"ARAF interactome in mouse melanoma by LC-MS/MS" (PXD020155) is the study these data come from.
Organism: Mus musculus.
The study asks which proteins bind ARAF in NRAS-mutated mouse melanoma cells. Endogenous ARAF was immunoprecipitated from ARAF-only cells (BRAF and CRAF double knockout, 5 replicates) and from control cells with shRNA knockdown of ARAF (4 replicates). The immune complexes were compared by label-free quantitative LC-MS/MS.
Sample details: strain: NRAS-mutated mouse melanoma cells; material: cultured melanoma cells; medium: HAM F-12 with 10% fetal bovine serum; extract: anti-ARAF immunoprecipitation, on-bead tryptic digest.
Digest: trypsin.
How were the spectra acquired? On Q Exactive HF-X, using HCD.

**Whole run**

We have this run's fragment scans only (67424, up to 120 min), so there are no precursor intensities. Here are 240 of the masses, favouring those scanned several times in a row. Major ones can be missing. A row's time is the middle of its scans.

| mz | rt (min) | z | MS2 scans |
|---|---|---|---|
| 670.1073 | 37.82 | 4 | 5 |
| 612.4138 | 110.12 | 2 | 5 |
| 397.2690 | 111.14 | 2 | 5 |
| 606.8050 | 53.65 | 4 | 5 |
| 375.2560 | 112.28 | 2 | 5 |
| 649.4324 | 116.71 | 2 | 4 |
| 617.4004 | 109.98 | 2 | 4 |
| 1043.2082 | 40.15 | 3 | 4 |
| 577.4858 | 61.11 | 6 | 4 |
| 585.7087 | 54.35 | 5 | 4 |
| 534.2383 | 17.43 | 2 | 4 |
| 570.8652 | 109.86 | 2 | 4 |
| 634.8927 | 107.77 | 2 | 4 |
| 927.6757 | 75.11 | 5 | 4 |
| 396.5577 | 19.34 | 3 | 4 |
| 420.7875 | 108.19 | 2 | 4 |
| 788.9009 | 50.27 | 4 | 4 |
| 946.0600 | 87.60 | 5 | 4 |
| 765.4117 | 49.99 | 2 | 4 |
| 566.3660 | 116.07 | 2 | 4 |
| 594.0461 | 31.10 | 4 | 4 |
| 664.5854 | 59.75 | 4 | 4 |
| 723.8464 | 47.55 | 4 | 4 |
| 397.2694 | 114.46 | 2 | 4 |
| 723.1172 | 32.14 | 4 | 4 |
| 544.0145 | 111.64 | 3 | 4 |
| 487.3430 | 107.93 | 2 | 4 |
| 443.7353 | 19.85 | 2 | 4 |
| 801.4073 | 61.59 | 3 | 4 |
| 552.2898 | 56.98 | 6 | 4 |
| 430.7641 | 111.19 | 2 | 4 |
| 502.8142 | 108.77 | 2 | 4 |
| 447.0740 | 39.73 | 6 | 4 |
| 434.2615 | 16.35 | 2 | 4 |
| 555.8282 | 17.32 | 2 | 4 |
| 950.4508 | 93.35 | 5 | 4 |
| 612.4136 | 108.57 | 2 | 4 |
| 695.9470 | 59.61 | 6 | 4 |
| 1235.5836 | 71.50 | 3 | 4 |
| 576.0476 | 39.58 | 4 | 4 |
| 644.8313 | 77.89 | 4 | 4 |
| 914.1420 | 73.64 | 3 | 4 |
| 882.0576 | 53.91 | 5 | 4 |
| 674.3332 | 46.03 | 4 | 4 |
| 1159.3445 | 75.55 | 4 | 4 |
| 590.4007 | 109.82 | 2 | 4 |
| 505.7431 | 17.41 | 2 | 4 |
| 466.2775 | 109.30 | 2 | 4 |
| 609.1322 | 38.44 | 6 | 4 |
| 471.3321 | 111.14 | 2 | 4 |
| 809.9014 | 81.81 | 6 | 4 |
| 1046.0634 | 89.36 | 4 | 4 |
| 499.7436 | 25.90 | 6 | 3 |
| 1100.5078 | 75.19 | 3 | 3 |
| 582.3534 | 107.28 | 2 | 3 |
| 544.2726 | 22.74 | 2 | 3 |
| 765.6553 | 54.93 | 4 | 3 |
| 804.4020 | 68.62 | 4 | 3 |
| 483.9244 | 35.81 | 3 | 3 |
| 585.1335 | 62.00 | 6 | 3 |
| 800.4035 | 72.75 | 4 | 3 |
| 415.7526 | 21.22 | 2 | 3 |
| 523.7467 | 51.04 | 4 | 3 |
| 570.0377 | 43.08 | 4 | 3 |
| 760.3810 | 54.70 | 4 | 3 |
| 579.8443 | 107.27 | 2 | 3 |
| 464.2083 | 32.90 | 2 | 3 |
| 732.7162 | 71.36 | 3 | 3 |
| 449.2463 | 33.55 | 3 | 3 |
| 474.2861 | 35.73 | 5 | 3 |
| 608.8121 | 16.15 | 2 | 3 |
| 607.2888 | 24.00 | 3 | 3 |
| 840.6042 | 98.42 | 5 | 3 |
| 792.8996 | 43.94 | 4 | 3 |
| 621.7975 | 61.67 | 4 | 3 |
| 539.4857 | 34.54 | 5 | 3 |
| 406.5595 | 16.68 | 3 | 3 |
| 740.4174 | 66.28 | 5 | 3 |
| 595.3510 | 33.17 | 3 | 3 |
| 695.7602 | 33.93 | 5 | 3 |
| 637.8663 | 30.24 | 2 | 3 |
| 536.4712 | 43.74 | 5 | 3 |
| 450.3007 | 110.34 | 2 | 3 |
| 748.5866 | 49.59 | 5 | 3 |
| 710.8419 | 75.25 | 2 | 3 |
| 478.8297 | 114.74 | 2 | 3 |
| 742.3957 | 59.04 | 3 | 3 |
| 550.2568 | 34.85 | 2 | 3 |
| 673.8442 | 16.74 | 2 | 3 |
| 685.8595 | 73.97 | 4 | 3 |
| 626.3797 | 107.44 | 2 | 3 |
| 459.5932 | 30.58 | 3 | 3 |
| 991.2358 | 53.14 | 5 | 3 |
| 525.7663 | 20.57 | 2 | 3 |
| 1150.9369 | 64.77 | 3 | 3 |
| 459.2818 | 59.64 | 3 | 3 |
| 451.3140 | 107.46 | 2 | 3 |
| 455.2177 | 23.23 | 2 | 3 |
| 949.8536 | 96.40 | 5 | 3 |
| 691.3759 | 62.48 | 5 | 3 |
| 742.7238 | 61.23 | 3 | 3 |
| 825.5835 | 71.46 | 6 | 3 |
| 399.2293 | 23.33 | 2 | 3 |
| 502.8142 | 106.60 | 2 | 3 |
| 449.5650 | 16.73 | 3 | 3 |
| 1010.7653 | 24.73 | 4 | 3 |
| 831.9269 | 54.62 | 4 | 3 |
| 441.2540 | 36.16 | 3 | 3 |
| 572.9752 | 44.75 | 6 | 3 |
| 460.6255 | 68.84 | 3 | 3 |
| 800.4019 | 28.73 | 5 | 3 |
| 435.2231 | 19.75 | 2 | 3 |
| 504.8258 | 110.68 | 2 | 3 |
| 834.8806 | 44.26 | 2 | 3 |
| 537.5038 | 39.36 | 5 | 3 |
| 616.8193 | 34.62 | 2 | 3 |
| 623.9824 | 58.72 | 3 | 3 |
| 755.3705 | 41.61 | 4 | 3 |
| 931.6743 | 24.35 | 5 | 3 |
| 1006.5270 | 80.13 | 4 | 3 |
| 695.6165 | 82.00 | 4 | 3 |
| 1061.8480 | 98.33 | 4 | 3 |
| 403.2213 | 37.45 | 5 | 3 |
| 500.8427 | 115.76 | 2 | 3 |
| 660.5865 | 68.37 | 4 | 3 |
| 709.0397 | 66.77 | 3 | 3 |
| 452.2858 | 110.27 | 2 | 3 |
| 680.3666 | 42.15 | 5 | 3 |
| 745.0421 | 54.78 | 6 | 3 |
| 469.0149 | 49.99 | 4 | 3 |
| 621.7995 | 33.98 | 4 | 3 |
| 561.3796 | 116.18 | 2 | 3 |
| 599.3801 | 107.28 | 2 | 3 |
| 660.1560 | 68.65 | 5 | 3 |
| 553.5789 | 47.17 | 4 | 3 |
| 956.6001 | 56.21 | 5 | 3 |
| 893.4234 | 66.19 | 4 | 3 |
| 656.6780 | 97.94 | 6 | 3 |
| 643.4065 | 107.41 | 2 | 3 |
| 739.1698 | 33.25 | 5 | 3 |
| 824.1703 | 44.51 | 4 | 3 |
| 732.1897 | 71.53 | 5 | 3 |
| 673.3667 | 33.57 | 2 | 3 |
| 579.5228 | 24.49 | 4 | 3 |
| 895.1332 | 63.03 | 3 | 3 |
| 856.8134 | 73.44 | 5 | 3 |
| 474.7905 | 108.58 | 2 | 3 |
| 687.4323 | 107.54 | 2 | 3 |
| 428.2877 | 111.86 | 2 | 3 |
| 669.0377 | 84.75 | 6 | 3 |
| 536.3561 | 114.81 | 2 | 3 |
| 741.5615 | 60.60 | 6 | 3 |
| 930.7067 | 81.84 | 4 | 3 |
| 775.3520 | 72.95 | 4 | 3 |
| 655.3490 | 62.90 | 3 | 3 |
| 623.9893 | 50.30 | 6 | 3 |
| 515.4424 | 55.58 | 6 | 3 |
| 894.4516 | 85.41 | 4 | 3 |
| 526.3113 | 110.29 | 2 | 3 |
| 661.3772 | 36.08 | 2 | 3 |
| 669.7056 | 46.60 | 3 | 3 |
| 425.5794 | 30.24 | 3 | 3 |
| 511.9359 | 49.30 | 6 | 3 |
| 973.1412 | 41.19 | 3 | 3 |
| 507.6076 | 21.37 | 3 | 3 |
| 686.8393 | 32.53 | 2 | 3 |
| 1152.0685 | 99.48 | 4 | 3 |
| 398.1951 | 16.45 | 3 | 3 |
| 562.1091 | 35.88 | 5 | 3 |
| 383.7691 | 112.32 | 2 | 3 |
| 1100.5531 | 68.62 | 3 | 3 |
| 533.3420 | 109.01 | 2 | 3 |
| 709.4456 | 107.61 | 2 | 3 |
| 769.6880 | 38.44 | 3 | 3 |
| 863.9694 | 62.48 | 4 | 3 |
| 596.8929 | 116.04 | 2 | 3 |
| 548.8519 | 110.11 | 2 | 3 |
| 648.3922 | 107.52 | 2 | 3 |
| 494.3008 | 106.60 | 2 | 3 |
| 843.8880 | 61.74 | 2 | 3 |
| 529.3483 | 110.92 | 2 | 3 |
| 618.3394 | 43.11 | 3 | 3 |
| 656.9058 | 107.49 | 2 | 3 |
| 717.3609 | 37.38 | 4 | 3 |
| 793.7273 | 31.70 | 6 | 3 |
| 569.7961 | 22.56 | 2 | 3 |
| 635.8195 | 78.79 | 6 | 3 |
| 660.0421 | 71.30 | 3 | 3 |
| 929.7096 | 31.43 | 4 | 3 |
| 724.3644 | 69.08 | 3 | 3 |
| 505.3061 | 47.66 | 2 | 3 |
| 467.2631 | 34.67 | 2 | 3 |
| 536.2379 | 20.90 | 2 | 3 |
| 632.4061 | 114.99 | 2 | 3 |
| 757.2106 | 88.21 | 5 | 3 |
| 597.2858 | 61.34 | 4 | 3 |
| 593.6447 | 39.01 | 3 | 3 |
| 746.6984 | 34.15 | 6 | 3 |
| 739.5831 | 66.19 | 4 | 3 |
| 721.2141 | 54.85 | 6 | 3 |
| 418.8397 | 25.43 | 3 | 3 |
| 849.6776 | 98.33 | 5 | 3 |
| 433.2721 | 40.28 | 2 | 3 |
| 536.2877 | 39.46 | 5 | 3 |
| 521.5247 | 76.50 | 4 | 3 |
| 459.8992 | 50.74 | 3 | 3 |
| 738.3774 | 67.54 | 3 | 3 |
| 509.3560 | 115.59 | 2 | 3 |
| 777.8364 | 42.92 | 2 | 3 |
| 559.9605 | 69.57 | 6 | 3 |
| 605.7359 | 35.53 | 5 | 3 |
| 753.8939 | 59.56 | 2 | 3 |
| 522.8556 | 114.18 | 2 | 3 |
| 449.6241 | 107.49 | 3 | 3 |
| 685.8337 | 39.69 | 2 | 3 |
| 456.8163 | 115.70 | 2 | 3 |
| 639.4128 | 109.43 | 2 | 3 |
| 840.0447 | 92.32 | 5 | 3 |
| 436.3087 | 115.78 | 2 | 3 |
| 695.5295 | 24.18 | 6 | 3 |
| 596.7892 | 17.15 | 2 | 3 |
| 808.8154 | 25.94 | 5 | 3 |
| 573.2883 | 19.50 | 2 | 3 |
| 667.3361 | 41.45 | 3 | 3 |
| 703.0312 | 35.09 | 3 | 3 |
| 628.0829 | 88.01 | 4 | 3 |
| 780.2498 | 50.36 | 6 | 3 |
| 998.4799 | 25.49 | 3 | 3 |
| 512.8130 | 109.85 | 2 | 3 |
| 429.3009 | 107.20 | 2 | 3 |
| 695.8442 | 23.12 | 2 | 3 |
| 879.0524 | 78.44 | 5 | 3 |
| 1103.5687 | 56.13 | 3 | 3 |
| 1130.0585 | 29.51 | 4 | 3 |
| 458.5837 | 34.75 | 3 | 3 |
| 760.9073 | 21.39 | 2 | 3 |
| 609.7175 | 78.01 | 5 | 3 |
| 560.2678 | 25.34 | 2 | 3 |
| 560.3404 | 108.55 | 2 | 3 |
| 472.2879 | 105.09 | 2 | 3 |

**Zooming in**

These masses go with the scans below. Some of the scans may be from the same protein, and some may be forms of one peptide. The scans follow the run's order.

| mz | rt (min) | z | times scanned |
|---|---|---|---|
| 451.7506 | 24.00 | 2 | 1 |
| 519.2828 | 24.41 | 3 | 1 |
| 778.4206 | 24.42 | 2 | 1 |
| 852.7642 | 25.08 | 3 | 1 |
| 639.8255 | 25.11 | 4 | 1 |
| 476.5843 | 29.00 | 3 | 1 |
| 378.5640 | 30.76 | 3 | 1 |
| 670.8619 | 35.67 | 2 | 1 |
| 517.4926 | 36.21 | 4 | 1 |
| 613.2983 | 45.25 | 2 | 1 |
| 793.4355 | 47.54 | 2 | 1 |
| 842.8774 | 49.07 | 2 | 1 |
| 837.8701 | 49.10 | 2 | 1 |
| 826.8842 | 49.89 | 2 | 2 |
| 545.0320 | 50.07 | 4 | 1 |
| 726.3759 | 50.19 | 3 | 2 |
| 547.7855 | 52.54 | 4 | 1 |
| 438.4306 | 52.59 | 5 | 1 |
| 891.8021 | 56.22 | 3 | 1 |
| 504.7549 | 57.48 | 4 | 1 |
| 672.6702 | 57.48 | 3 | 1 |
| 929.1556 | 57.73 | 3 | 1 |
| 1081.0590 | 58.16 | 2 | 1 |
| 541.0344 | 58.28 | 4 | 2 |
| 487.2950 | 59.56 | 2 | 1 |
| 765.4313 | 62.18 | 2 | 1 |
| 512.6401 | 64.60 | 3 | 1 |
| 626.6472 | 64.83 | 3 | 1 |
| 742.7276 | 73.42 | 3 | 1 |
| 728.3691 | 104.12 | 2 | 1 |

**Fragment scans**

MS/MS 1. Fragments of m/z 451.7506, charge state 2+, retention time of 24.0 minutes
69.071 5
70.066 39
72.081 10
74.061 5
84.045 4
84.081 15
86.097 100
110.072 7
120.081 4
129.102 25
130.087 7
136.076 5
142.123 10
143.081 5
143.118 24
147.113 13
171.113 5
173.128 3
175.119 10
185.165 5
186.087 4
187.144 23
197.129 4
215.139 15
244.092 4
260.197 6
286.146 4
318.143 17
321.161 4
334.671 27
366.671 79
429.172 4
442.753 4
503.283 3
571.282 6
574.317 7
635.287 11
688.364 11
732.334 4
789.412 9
Peaks accounted for: 147.113 is y1 +K, 260.197 is y2 +L, 503.283 is y4 +NE, 574.317 is y5 +A, 688.364 is y6 +N, 789.412 is y7 +T, 215.139 is b2 +IT, 129.102 is y1-H2O, 130.087 is y1-NH3, 197.129 is b2-H2O, 187.144 is a2, 429.172 is NANE internal, 74.061 is imm(T), 84.045 is imm(E-H2O), 84.081 is imm(K-NH3), 86.097 is imm(L/I)
Putative peptide: ITNANELK [confident]
Protein: Unconventional myosin-IXb (Myo9b, Q9QY06)

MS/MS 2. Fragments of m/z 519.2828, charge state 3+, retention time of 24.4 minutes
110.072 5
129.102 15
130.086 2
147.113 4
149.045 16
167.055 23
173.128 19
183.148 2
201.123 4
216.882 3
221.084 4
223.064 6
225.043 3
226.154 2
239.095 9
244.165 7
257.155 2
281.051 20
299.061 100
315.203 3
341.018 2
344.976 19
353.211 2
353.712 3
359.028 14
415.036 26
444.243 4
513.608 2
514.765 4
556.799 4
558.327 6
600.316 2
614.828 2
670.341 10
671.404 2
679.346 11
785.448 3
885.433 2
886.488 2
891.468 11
Peaks accounted for: 147.113 is y1 +K, 244.165 is y2 +P, 315.203 is y3 +A, 558.327 is y5 +DK, 671.404 is y6 +I, 785.448 is y7 +N, 886.488 is y8 +T, 556.799 is y10++ +PE, 600.316 is y11++ +S, 444.243 is b4, 670.341 is b6 +PE, 885.433 is b8 +TN, 129.102 is y1-H2O, 130.086 is y1-NH3, 226.154 is y2-H2O, 513.608 is precursor-NH3+++
Putative peptide: KVESPETNIDKAPK [fairly confident]
Protein: Zinc finger CCCH domain-containing protein 11A (Zc3h11a, Q6NZF1)

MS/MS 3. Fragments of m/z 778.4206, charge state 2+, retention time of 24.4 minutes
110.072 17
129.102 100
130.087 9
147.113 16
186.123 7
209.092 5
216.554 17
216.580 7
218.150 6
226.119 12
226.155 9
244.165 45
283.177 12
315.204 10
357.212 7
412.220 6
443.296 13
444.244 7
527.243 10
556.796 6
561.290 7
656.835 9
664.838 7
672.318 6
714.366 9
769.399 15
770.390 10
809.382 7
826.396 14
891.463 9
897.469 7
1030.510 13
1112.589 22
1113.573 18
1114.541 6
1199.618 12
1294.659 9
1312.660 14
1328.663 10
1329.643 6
Same neutral mass as scan 2, at another charge and at about the same time. The peaks in common include scan 2's b4, y1, y2, y3 and y10++.
Peaks accounted for: 147.113 is y1 +K, 244.165 is y2 +P, 315.204 is y3 +A, 443.296 is y4 +K, 1112.589 is y10, 556.796 is y10++, 1199.618 is y11 +S, 1328.663 is y12 +E, 664.838 is y12++, 714.366 is y13++ +V, 357.212 is b3 +KVE, 444.244 is b4 +S, 1312.660 is b12, 656.835 is b12++, 129.102 is y1-H2O, 130.087 is y1-NH3, 226.155 is y2-H2O, 1294.659 is b12-H2O, 412.220 is DKAP internal
Putative peptide: KVESPETNIDKAPK [confident]
Protein: Zinc finger CCCH domain-containing protein 11A (Zc3h11a, Q6NZF1)

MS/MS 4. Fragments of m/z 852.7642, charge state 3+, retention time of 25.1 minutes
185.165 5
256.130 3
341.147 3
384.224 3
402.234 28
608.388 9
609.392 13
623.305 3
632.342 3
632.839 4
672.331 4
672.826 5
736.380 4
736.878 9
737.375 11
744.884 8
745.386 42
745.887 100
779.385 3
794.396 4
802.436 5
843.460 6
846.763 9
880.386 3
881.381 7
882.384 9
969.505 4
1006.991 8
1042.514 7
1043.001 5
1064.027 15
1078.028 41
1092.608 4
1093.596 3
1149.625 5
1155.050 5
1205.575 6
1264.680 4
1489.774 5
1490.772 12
Peaks accounted for: 402.234 is y4, 969.505 is y10, 779.385 is y16++, 672.826 is b13++, 794.396 is b15++ +SR, 1006.991 is b19++, 1042.514 is b20++ +A, 1078.028 is b21++ +A, 1155.050 is b23++ +PG, 1205.575 is b24++ +T, 384.224 is y4-H2O, 846.763 is precursor-H2O+++, 256.130 is PGT internal
Putative peptide: ALRVQQSSESSGNSRPQAEAAPGTK [fairly confident]
Protein: Zinc finger CCCH domain-containing protein 11A (Zc3h11a, Q6NZF1)

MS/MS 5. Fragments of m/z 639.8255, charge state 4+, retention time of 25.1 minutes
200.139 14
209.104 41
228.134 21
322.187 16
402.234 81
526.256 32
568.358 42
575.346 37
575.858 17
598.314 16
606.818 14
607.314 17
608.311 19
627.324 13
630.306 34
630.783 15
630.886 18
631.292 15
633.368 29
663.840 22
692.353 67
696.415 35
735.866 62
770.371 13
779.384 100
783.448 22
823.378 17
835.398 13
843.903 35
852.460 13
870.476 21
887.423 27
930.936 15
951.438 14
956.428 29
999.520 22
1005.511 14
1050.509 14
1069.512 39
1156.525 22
Peaks accounted for: 402.234 is y4, 606.818 is y12++, 663.840 is y13++ +N, 692.353 is y14++ +G, 735.866 is y15++ +S, 779.384 is y16++ +S, 843.903 is y17++ +E, 887.423 is y18++ +S, 930.936 is y19++ +S, 568.358 is b5, 696.415 is b6 +Q, 783.448 is b7 +S, 870.476 is b8 +S, 999.520 is b9 +E, 770.371 is b23+++, 228.134 is y5-H2O++, 835.398 is y17-NH3++, 852.460 is b8-H2O, 607.314 is y12++ 13C
Putative peptide: ALRVQQSSESSGNSRPQAEAAPGTK [fairly confident]
Protein: Zinc finger CCCH domain-containing protein 11A (Zc3h11a, Q6NZF1)

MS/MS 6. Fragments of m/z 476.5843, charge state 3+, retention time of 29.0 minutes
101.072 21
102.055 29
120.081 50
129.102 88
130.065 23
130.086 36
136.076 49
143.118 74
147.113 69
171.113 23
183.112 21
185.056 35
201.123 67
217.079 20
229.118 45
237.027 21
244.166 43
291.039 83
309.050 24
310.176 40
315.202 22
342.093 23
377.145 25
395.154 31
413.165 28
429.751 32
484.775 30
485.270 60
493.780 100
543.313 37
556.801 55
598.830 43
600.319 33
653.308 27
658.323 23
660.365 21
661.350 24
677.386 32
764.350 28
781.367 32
Against scan 2, the neutral mass is about 128.10 Da lighter. Recurring here: that scan's y1, y2, y3, y10++ and y11++.
Peaks accounted for: 147.113 is y1 +K, 244.166 is y2 +P, 315.202 is y3 +A, 556.801 is y10++, 600.319 is y11++ +S, 229.118 is b2 +VE, 129.102 is y1-H2O, 130.086 is y1-NH3, 201.123 is a2, 102.055 is imm(E)
Putative peptide: VESPETNIDKAPK [fairly confident]
Protein: Zinc finger CCCH domain-containing protein 11A (Zc3h11a, Q6NZF1)

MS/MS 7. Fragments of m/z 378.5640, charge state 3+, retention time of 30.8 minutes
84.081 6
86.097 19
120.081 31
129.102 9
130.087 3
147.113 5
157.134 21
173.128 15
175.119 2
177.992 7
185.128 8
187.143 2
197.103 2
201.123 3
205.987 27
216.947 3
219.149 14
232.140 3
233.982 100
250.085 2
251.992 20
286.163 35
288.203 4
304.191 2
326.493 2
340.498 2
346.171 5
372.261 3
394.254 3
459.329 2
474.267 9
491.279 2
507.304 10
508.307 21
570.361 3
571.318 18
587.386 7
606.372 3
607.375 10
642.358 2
Peaks accounted for: no ion series assigned
Putative peptide: no confident match

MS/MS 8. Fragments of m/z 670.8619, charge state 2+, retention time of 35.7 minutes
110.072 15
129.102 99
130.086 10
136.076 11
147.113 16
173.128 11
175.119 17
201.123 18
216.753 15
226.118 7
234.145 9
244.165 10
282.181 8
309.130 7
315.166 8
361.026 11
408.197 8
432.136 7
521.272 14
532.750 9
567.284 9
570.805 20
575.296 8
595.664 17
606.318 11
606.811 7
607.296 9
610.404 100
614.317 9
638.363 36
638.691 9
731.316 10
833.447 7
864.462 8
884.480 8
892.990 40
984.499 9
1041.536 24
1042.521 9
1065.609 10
Peaks accounted for: 175.119 is y1 +R, 610.404 is y5, 984.499 is y9, 1041.536 is y10 +G, 521.272 is y10++, 570.805 is y11++ +V, 614.317 is y12++ +S, 201.123 is b2 +LS, 731.316 is b8, 282.181 is b3-H2O, 575.296 is b12-NH3++, 173.128 is a2
Putative peptide: LSVGGDSDPPLKR [confident]
Protein: Zinc finger CCCH domain-containing protein 11A (Zc3h11a, Q6NZF1)

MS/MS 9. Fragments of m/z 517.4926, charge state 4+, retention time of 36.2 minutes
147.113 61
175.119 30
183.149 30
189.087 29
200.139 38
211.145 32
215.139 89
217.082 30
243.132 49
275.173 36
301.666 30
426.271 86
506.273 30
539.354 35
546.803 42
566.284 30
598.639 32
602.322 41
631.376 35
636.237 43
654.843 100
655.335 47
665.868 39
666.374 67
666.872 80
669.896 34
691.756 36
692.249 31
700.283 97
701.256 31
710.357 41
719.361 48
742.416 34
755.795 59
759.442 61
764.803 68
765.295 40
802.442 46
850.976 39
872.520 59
Peaks accounted for: no ion series assigned
Putative peptide: no confident match

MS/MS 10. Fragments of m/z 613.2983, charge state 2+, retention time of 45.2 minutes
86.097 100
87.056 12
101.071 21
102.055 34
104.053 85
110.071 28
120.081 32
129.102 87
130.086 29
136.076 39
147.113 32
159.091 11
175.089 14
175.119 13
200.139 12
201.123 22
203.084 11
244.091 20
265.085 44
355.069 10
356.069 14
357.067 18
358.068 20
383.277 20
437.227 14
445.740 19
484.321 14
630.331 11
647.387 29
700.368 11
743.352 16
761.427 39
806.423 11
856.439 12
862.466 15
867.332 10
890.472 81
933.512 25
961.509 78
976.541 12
Peaks accounted for: 265.085 is y2 +MD, 383.277 is b3 +RII, 484.321 is b4 +T, 647.387 is b5 +Y, 761.427 is b6 +N, 890.472 is b7 +E, 445.740 is b7++, 961.509 is b8 +A, 437.227 is b7-NH3++, 933.512 is a8, 175.089 is AM-CO internal, 203.084 is AM internal, 244.091 is NE internal, 86.097 is imm(L/I), 87.056 is imm(N), 102.055 is imm(E), 104.053 is imm(M), 136.076 is imm(Y)
Putative peptide: RIITYNEAMD [confident]
Protein: FMR1-interacting protein NUFIP2 (Nufip2, Q5F2E7)

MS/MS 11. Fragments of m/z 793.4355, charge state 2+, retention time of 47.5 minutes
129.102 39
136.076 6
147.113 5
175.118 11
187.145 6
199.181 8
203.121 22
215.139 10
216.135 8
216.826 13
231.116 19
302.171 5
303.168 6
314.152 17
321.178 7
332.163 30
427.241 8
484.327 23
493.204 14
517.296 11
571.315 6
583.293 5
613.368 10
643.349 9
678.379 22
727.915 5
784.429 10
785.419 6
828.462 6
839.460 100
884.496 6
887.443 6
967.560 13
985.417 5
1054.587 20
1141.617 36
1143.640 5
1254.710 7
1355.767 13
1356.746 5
Peaks accounted for: 175.118 is y1 +R, 484.327 is y4 +PLV, 613.368 is y5 +E, 839.460 is y7 +PE, 967.560 is y8 +K, 1054.587 is y9 +S, 1141.617 is y10 +S, 571.315 is y10++, 1254.710 is y11 +L, 1355.767 is y12 +T, 678.379 is y12++, 727.915 is y13++ +V, 231.116 is b2 +MV, 332.163 is b3 +T, 314.152 is b3-H2O, 427.241 is b4-H2O, 203.121 is a2, 784.429 is precursor-H2O++, 187.145 is TL-CO internal, 215.139 is TL internal, 216.135 is SK internal, 302.171 is TLS internal, 303.168 is SSK internal
Putative peptide: MVTLSSKPEEPLVR [confident]
Protein: Zinc finger CCCH domain-containing protein 11A (Zc3h11a, Q6NZF1)

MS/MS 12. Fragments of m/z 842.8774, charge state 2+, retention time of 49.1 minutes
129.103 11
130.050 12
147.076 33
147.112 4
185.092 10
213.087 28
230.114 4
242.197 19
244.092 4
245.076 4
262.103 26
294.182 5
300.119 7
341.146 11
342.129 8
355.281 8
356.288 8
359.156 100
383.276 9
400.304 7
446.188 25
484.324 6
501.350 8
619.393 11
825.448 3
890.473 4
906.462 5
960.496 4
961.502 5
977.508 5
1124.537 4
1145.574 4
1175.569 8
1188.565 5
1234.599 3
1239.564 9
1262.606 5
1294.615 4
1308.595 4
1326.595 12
Compared with scan 10, this peptide measures about 459.16 Da heavier. Shared peaks include scan 10's b3, b4, b7 and b8.
Peaks accounted for: 147.076 is y1 +Q, 262.103 is y2 +D, 359.156 is y3 +P, 446.188 is y4 +S, 383.276 is b3 +RII, 484.324 is b4 +T, 890.473 is b7 +YNE, 961.502 is b8 +A, 1124.537 is b9 +M[+31.9898], 1239.564 is b10 +D, 1326.595 is b11 +S, 130.050 is y1-NH3, 244.092 is y2-H2O, 245.076 is y2-NH3, 341.146 is y3-H2O, 342.129 is y3-NH3, 1308.595 is b11-H2O, 242.197 is a2, 355.281 is a3, 185.092 is SP internal, 213.087 is PD internal, 300.119 is DSP internal
Putative peptide: RIITYNEAM[+31.9898]DSPDQ [fairly confident]
Protein: FMR1-interacting protein NUFIP2 (Nufip2, Q5F2E7)

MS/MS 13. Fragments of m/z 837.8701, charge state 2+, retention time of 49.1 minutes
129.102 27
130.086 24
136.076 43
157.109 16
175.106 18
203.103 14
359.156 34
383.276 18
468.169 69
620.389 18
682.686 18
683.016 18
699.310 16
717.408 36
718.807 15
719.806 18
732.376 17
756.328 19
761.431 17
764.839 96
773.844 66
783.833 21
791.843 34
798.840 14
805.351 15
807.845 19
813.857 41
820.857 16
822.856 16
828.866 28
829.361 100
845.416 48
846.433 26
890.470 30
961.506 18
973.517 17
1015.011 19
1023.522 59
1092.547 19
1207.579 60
Compared with scan 12, this peptide measures about 10.01 Da lighter. Recurring here: that scan's b3, b7 and b8.
Peaks accounted for: 468.169 is y4, 383.276 is b3 +RII, 761.431 is b6 +TYN, 890.470 is b7 +E, 961.506 is b8 +A, 1092.547 is b9 +M, 1207.579 is b10 +D, 764.839 is b13++ +SPD[+21.9819], 756.328 is b13-NH3++, 828.866 is precursor-H2O++, 829.361 is precursor-NH3++, 136.076 is imm(Y)
Putative peptide: RIITYNEAMDSPDQ, carrying a sodium ion in place of a proton (+21.982 Da) at an undetermined site [fairly confident]
Protein: FMR1-interacting protein NUFIP2 (Nufip2, Q5F2E7)

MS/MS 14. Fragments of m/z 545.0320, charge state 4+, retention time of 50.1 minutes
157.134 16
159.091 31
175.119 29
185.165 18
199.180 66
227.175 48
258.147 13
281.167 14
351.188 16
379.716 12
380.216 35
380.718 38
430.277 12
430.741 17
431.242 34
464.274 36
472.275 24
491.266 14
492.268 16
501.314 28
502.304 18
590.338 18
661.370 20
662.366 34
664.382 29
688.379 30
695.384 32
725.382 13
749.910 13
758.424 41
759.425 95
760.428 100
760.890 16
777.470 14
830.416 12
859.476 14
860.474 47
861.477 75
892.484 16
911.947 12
Peaks accounted for: 502.304 is y4, 688.379 is y5 +W, 830.416 is y13++, 911.947 is y14++ +Y, 258.147 is y2-NH3, 159.091 is imm(W)
Putative peptide: AAIVYHTKEM[+15.9949]ESIWNLQK [tentative]
Protein: FMR1-interacting protein NUFIP2 (Nufip2, Q5F2E7), if the peptide is right
Further peaks fit a co-eluting peptide: GRHIPVAWENKDIYAAAIR [z=4] - 175.119 is y1, 351.188 is b3, 430.277 is y4, 464.274 is b4, 501.314 is y5, 664.382 is y6, 892.484 is y8

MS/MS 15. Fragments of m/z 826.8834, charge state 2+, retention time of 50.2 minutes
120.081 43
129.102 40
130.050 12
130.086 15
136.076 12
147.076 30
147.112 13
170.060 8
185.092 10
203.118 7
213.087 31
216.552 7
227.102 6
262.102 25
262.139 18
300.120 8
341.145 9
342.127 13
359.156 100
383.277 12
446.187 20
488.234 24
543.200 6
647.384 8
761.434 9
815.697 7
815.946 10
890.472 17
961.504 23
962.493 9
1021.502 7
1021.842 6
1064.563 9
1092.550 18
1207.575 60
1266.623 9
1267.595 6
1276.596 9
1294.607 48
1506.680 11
Relative to scan 13, the neutral mass is about 21.97 Da lighter. The peaks in common include that scan's b3, b6, b7, b8, b9 and b10. Moved by the same mass: that scan's y4 to 446.187.
Peaks accounted for: 147.076 is y1 +Q, 262.102 is y2 +D, 359.156 is y3 +P, 446.187 is y4 +S, 383.277 is b3 +RII, 647.384 is b5 +TY, 761.434 is b6 +N, 890.472 is b7 +E, 961.504 is b8 +A, 1092.550 is b9 +M, 1207.575 is b10 +D, 1294.607 is b11 +S, 1506.680 is b13 +PD, 130.050 is y1-NH3, 341.145 is y3-H2O, 342.127 is y3-NH3, 543.200 is y5-H2O, 1276.596 is b11-H2O, 185.092 is SP internal, 213.087 is PD internal, 300.120 is DSP internal, 136.076 is imm(Y)
Putative peptide: RIITYNEAMDSPDQ [confident]
Protein: FMR1-interacting protein NUFIP2 (Nufip2, Q5F2E7)

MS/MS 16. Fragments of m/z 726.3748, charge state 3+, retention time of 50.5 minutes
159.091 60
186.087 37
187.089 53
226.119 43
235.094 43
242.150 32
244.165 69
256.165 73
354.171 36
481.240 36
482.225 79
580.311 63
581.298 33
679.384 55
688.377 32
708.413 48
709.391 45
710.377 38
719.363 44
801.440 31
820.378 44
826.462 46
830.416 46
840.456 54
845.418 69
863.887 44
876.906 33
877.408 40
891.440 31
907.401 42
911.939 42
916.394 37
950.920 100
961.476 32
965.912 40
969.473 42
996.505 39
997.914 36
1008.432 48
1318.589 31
Peaks accounted for: 688.377 is y5, 830.416 is y13++, 911.939 is y14++ +Y, 961.476 is y15++ +V, 256.165 is b3 +AAI, 996.505 is b9-NH3, 159.091 is imm(W)
Putative peptide: AAIVYHTKEM[+15.9949]ESIWNLQK [tentative]
Protein: FMR1-interacting protein NUFIP2 (Nufip2, Q5F2E7), if the peptide is right

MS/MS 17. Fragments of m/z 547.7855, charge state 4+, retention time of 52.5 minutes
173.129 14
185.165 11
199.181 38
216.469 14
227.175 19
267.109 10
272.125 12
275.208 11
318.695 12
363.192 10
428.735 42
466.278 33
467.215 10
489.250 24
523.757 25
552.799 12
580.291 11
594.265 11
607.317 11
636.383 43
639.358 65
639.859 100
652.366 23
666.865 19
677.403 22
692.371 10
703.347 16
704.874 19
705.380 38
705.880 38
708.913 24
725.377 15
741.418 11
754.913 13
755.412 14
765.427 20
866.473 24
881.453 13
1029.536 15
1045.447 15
Peaks accounted for: 466.278 is y3 +YRK, 636.383 is y5 +GL, 318.695 is y5++, 765.427 is y6 +E, 866.473 is y7 +T, 1029.536 is y8 +Y, 227.175 is b2 +LL, 523.757 is b9++, 703.347 is b12-H2O++, 199.181 is a2
Putative peptide: LLEHVEMHGLYTEGLYRK [fairly confident]
Protein: Unconventional myosin-IXb (Myo9b, Q9QY06)

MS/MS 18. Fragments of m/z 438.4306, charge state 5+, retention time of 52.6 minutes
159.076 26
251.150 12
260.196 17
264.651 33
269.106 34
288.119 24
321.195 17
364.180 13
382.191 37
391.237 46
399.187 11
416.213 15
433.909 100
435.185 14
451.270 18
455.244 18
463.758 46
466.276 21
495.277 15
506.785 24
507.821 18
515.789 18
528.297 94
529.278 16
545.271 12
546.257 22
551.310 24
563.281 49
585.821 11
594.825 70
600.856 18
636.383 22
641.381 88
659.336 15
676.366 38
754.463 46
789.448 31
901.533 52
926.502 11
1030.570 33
Peaks accounted for: 466.276 is y3 +YRK, 636.383 is y5 +GL
Putative peptide: LLEHVEMHGLYTEGLYRK [tentative]
Protein: Unconventional myosin-IXb (Myo9b, Q9QY06), if the peptide is right

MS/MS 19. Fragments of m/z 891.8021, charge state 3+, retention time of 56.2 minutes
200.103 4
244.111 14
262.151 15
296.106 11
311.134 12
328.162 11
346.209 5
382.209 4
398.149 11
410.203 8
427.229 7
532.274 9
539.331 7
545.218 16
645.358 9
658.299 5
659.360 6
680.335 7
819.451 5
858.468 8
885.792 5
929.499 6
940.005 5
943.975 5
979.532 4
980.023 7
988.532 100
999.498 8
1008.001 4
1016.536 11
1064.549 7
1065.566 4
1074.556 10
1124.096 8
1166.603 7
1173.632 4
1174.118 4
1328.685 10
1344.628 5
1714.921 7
Peaks accounted for: 262.151 is y2 +SR, 819.451 is y15++, 940.005 is y18++ +PGS, 988.532 is y19++ +P, 1074.556 is y21++ +GD, 1124.096 is y22++ +V, 1173.632 is y23++ +V, 200.103 is b2 +QA, 328.162 is b3 +Q, 427.229 is b4 +V, 858.468 is y8-H2O, 979.532 is y19-H2O++, 980.023 is y19-NH3++, 311.134 is b3-NH3, 410.203 is b4-NH3, 680.335 is b7-H2O, 885.792 is precursor-H2O+++
Putative peptide: QAQVVGDPPGSPSPVQRPTTLALDSR [fairly confident]
Protein: Unconventional myosin-IXb (Myo9b, Q9QY06)

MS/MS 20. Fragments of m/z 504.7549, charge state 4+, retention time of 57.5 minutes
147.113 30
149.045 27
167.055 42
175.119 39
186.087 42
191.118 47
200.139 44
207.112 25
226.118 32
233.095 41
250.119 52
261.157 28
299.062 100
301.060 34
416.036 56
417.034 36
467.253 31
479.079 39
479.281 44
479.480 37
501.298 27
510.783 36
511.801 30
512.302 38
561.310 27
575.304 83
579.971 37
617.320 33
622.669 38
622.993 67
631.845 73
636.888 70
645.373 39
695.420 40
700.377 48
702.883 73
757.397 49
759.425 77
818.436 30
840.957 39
Peaks accounted for: 175.119 is y1 +R, 510.783 is y9++, 575.304 is y10++ +E, 631.845 is y11++ +L, 700.377 is y12++ +H, 467.253 is y12+++, 757.397 is y13++ +N, 233.095 is a2
Putative peptide: MEEINHLEAAESIAFRR [fairly confident]
Protein: Unconventional myosin-IXb (Myo9b, Q9QY06)

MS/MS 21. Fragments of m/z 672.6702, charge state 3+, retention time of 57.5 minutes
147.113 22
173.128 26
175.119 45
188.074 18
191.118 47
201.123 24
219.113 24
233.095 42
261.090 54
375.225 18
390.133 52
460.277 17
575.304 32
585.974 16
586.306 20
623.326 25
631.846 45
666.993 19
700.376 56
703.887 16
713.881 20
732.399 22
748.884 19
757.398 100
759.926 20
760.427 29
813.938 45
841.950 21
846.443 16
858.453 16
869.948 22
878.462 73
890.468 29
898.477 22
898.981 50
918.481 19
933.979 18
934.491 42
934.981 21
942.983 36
The same neutral mass as scan 20, in a different charge state and at about the same time. Recurring here: that scan's y1, y10++, y11++, y12++ and y13++.
Peaks accounted for: 175.119 is y1 +R, 375.225 is y6++, 575.304 is y10++, 631.846 is y11++ +L, 700.376 is y12++ +H, 757.398 is y13++ +N, 813.938 is y14++ +I, 878.462 is y15++ +E, 585.974 is y15+++, 942.983 is y16++ +E, 261.090 is b2 +ME, 390.133 is b3 +E, 460.277 is y3-H2O, 748.884 is y13-NH3++, 869.948 is y15-NH3++, 933.979 is y16-H2O++, 233.095 is a2, 666.993 is precursor-NH3+++, 173.128 is SI-CO internal, 191.118 is AF-CO internal, 201.123 is SI internal, 219.113 is AF internal, 586.306 is y15+++ 13C
Putative peptide: MEEINHLEAAESIAFRR [confident]
Protein: Unconventional myosin-IXb (Myo9b, Q9QY06)

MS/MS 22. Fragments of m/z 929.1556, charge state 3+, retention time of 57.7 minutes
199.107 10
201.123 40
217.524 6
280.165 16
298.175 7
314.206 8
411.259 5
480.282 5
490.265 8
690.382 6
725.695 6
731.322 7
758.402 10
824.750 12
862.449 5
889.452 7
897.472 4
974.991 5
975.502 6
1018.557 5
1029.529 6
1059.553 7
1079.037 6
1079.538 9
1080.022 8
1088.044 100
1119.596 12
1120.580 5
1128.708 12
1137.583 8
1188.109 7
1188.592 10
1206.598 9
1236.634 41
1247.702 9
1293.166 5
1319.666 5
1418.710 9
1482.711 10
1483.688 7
Peaks accounted for: 490.265 is y4, 690.382 is y6 +TV, 1018.557 is y9 +SQL, 1119.596 is y10 +T, 1247.702 is y11 +K, 974.991 is y17++, 1088.044 is y19++ +PE, 1137.583 is y20++ +V, 1188.109 is y21++ +T, 1236.634 is y22++ +P, 1293.166 is y23++ +L, 862.449 is y23+++, 201.123 is b2 +TV, 314.206 is b3 +L, 411.259 is b4 +P, 1079.037 is y19-H2O++, 1079.538 is y19-NH3++, 199.107 is PT internal, 280.165 is PTV-H2O internal, 298.175 is PTV internal
Putative peptide: TVLPTVPESQEEEVKTSQLTVQQSK [fairly confident]
Protein: Zinc finger CCCH domain-containing protein 11A (Zc3h11a, Q6NZF1)

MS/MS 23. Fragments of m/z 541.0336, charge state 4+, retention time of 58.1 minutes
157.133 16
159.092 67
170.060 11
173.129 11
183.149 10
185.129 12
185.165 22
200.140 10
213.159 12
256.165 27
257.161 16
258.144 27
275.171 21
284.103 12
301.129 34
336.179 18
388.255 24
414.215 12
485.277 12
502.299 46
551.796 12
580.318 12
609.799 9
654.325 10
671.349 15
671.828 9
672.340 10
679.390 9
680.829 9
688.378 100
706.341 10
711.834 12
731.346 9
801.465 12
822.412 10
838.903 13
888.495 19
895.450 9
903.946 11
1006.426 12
Peaks accounted for: 275.171 is y2 +QK, 388.255 is y3 +L, 502.299 is y4 +N, 688.378 is y5 +W, 801.465 is y6 +I, 888.495 is y7 +S, 822.412 is y13++, 903.946 is y14++ +Y, 256.165 is b3 +AAI, 680.829 is b12++, 672.340 is b17+++, 257.161 is y2-H2O, 258.144 is y2-NH3, 485.277 is y4-NH3, 671.349 is y5-NH3, 336.179 is y5-NH3++, 671.828 is b12-H2O++, 157.133 is AI-CO internal, 185.129 is AI internal, 185.165 is IV-CO internal, 213.159 is IV internal, 301.129 is YH internal, 414.215 is IWN internal, 159.092 is imm(W)
Putative peptide: AAIVYHTKEMESIWNLQK [confident]
Protein: FMR1-interacting protein NUFIP2 (Nufip2, Q5F2E7)

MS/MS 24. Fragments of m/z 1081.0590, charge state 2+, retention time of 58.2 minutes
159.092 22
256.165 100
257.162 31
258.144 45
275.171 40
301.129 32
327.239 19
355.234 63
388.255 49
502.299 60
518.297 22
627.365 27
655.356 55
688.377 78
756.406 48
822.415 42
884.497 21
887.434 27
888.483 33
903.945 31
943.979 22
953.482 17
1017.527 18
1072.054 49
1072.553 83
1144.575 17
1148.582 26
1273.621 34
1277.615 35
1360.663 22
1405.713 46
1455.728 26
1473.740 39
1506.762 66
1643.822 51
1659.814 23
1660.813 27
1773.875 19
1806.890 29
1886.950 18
The same neutral mass as scan 23, in a different charge state and at about the same time. Recurring here: that scan's b3, y2, y3, y4, y5, y7, y13++ and y14++.
Peaks accounted for: 275.171 is y2 +QK, 388.255 is y3 +L, 502.299 is y4 +N, 688.377 is y5 +W, 888.483 is y7 +SI, 1017.527 is y8 +E, 1148.582 is y9 +M, 1277.615 is y10 +E, 1405.713 is y11 +K, 1506.762 is y12 +T, 1643.822 is y13 +H, 822.415 is y13++, 1806.890 is y14 +Y, 903.945 is y14++, 953.482 is y15++ +V, 256.165 is b3 +AAI, 355.234 is b4 +V, 518.297 is b5 +Y, 655.356 is b6 +H, 756.406 is b7 +T, 884.497 is b8 +K, 1144.575 is b10 +EM, 1273.621 is b11 +E, 1360.663 is b12 +S, 1473.740 is b13 +I, 1659.814 is b14 +W, 1773.875 is b15 +N, 887.434 is b15++, 1886.950 is b16 +L, 943.979 is b16++, 257.162 is y2-H2O, 258.144 is y2-NH3, 1455.728 is b13-H2O, 327.239 is a4, 627.365 is a6, 1072.054 is precursor-H2O++, 1072.553 is precursor-NH3++, 301.129 is YH internal, 159.092 is imm(W), 1660.813 is b14 13C
Putative peptide: AAIVYHTKEMESIWNLQK [confident]
Protein: FMR1-interacting protein NUFIP2 (Nufip2, Q5F2E7)

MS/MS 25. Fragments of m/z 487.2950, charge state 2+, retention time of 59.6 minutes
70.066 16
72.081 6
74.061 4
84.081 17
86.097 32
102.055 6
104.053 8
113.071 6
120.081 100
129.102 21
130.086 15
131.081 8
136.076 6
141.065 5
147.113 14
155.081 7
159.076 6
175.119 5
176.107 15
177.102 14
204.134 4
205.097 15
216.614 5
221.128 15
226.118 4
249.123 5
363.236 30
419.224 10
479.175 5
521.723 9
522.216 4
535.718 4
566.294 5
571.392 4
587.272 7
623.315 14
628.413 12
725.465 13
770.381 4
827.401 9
Peaks accounted for: 175.119 is y1 +R, 571.392 is y5, 628.413 is y6 +G, 725.465 is y7 +P, 363.236 is y7++, 249.123 is b2 +FT, 221.128 is a2, 155.081 is PG internal, 226.118 is PGA internal, 70.066 is imm(P), 72.081 is imm(V), 74.061 is imm(T), 86.097 is imm(L/I), 120.081 is imm(F)
Putative peptide: FTPGAVLLR [confident]
Protein: Zinc finger CCCH domain-containing protein 13 (Zc3h13, E9Q784)
Further peaks fit a co-eluting peptide: FGFGFGGTGK [z=2] - 147.113 is y1, 204.134 is y2, 205.097 is b2, 419.224 is y5, 566.294 is y6, 623.315 is y7, 770.381 is y8, 827.401 is y9

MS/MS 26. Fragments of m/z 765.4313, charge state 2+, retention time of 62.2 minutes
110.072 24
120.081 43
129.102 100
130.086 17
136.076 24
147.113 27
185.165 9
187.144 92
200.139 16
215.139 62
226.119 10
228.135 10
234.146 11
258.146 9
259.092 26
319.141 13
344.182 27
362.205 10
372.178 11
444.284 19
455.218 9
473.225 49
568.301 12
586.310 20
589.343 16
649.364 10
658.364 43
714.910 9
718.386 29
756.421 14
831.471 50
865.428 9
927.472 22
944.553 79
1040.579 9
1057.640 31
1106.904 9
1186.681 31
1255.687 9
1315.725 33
Peaks accounted for: 147.113 is y1 +K, 362.205 is y3 +SQ, 589.343 is y5 +RA, 718.386 is y6 +E, 831.471 is y7 +L, 944.553 is y8 +L, 1057.640 is y9 +I, 1186.681 is y10 +E, 1315.725 is y11 +E, 658.364 is y11++, 714.910 is y12++ +L, 215.139 is b2 +TL, 344.182 is b3 +E, 473.225 is b4 +E, 586.310 is b5 +I, 1255.687 is b11, 129.102 is y1-H2O, 130.086 is y1-NH3, 258.146 is y2-NH3, 649.364 is y11-H2O++, 455.218 is b4-H2O, 568.301 is b5-H2O, 187.144 is a2, 756.421 is precursor-H2O++, 259.092 is EE internal, 372.178 is LEE internal
Putative peptide: TLEEILLERASQK [confident]
Protein: Zinc finger CCCH domain-containing protein 11A (Zc3h11a, Q6NZF1)

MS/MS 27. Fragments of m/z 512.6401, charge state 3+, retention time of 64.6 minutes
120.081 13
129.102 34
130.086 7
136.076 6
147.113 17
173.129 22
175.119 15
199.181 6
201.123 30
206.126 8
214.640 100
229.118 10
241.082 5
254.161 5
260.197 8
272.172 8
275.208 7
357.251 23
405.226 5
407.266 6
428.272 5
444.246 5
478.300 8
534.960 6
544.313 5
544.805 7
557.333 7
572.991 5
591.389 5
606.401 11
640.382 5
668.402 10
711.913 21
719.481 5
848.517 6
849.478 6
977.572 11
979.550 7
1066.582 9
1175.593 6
Peaks accounted for: 147.113 is y1 +K, 260.197 is y2 +L, 357.251 is y3 +P, 272.172 is y4++ +W, 640.382 is y5 +P, 668.402 is y11++, 711.913 is y12++ +S, 201.123 is b2 +LS, 129.102 is y1-H2O, 130.086 is y1-NH3, 173.129 is a2
Putative peptide: LSLLRQNAPWPLK [confident]
Protein: Unconventional myosin-IXb (Myo9b, Q9QY06)

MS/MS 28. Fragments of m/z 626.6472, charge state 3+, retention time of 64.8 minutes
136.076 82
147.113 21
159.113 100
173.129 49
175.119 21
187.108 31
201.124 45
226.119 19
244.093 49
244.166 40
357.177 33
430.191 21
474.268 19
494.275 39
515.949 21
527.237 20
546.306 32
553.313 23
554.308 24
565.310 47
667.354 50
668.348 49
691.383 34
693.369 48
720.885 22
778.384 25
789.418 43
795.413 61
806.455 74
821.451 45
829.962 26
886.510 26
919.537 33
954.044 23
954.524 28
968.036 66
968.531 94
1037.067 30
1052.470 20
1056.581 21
Peaks accounted for: 147.113 is y1 +K, 244.166 is y2 +P, 1052.470 is y9, 187.108 is b2 +SV, 430.191 is b4 +NE, 159.113 is a2
Putative peptide: SVNEILGLAESS[+79.9663]PKEPK [tentative]; alternatively SVNEILGLAES[+79.9663]SPKEPK [doubtful]
Too few site-determining ions to place the modification firmly.
Protein: Caspase activity and apoptosis inhibitor 1 (Caap1, Q8VDY9), if the peptide is right

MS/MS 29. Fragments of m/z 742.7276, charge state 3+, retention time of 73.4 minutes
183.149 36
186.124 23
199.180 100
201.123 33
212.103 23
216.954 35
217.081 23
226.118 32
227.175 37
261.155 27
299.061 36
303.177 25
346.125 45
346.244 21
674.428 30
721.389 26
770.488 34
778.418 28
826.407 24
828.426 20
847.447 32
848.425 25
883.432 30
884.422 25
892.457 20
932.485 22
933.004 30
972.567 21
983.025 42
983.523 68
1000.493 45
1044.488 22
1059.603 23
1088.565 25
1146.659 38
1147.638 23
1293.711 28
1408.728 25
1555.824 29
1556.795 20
Peaks accounted for: 346.244 is y3 +KAK, 674.428 is y6 +TQV, 972.567 is y9 +GQI, 1059.603 is y10 +S, 1146.659 is y11 +S, 1293.711 is y12 +F, 1408.728 is y13 +D, 1555.824 is y14 +F, 778.418 is y14++, 892.457 is y16++ +EV, 1000.493 is y18++ +SE, 227.175 is b2 +LL, 201.123 is y2-NH3, 770.488 is y7-NH3, 199.180 is a2, 217.081 is SE internal, 346.125 is SEE internal
Putative peptide: LLSEEVFDFSSGQITQVKAK [confident]
Protein: Exportin-1 (Xpo1, Q6P5F9)

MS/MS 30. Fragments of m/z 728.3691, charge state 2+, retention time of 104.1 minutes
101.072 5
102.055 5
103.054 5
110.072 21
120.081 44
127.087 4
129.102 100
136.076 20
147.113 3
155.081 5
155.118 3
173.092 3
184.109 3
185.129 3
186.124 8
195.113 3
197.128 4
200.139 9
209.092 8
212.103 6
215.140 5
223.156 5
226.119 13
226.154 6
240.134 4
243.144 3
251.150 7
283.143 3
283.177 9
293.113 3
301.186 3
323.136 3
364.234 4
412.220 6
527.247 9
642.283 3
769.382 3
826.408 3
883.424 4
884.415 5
Peaks accounted for: no ion series assigned
Putative peptide: no reliable match

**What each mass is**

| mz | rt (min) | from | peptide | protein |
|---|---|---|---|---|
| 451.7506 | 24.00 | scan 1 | ITNANELK | Myo9b |
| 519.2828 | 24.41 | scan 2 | KVESPETNIDKAPK | Zc3h11a |
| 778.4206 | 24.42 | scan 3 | KVESPETNIDKAPK | Zc3h11a |
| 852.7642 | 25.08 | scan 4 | ALRVQQSSESSGNSRPQAEAAPGTK | Zc3h11a |
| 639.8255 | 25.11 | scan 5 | ALRVQQSSESSGNSRPQAEAAPGTK | Zc3h11a |
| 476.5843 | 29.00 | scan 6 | VESPETNIDKAPK | Zc3h11a |
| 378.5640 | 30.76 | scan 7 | unknown | - |
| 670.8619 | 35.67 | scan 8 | LSVGGDSDPPLKR | Zc3h11a |
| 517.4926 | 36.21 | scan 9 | unknown | - |
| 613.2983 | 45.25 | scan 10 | RIITYNEAMD | Nufip2 |
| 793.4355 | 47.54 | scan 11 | MVTLSSKPEEPLVR | Zc3h11a |
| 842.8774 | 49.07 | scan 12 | RIITYNEAM[+31.9898]DSPDQ | Nufip2 |
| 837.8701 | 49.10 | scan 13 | RIITYNEAMDSPDQ with a sodium ion in place of a proton (+21.982 Da) (unlocalised) | Nufip2 |
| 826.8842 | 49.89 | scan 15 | RIITYNEAMDSPDQ | Nufip2 |
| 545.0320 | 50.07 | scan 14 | AAIVYHTKEM[+15.9949]ESIWNLQK (uncertain) | Nufip2, if the peptide is right |
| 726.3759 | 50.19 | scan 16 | AAIVYHTKEM[+15.9949]ESIWNLQK (uncertain) | Nufip2, if the peptide is right |
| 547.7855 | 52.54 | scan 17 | LLEHVEMHGLYTEGLYRK | Myo9b |
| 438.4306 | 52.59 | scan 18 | LLEHVEMHGLYTEGLYRK (uncertain) | Myo9b, if the peptide is right |
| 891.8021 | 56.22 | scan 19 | QAQVVGDPPGSPSPVQRPTTLALDSR | Myo9b |
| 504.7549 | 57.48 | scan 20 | MEEINHLEAAESIAFRR | Myo9b |
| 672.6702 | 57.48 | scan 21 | MEEINHLEAAESIAFRR | Myo9b |
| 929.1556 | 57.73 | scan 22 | TVLPTVPESQEEEVKTSQLTVQQSK | Zc3h11a |
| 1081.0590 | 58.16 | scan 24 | AAIVYHTKEMESIWNLQK | Nufip2 |
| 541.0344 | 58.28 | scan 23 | AAIVYHTKEMESIWNLQK | Nufip2 |
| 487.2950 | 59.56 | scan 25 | FTPGAVLLR | Zc3h13 |
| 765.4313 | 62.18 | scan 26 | TLEEILLERASQK | Zc3h11a |
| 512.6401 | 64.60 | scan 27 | LSLLRQNAPWPLK | Myo9b |
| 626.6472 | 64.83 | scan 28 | SVNEILGLAESS[+79.9663]PKEPK (only a guess) | Caap1, if the peptide is right |
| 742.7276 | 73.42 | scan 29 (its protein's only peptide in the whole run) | LLSEEVFDFSSGQITQVKAK | Xpo1 (rests on one peptide) |
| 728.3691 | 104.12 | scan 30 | unknown | - |

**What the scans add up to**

- Scans 1, 17, 19, 20, 21 and 27: 5 peptides of Unconventional myosin-IXb (Myo9b, Q9QY06). These scans cover residues 1208-1233, 1464-1471, 1677-1694 and 1850-1879 of its 2114 residues. Scan 18 may belong here too.
- Scans 2, 3, 4, 5, 6, 8, 11, 22 and 26: 7 peptides of Zinc finger CCCH domain-containing protein 11A (Zc3h11a, Q6NZF1). These scans cover residues 100-124, 263-276, 288-300, 309-322, 336-348 and 458-482 of its 792 residues.
- Scans 10, 12, 13, 15, 23 and 24: 3 peptides of FMR1-interacting protein NUFIP2 (Nufip2, Q5F2E7). These scans cover residues 657-674 and 679-692 of its 692 residues. Scans 14 and 16 may belong here too.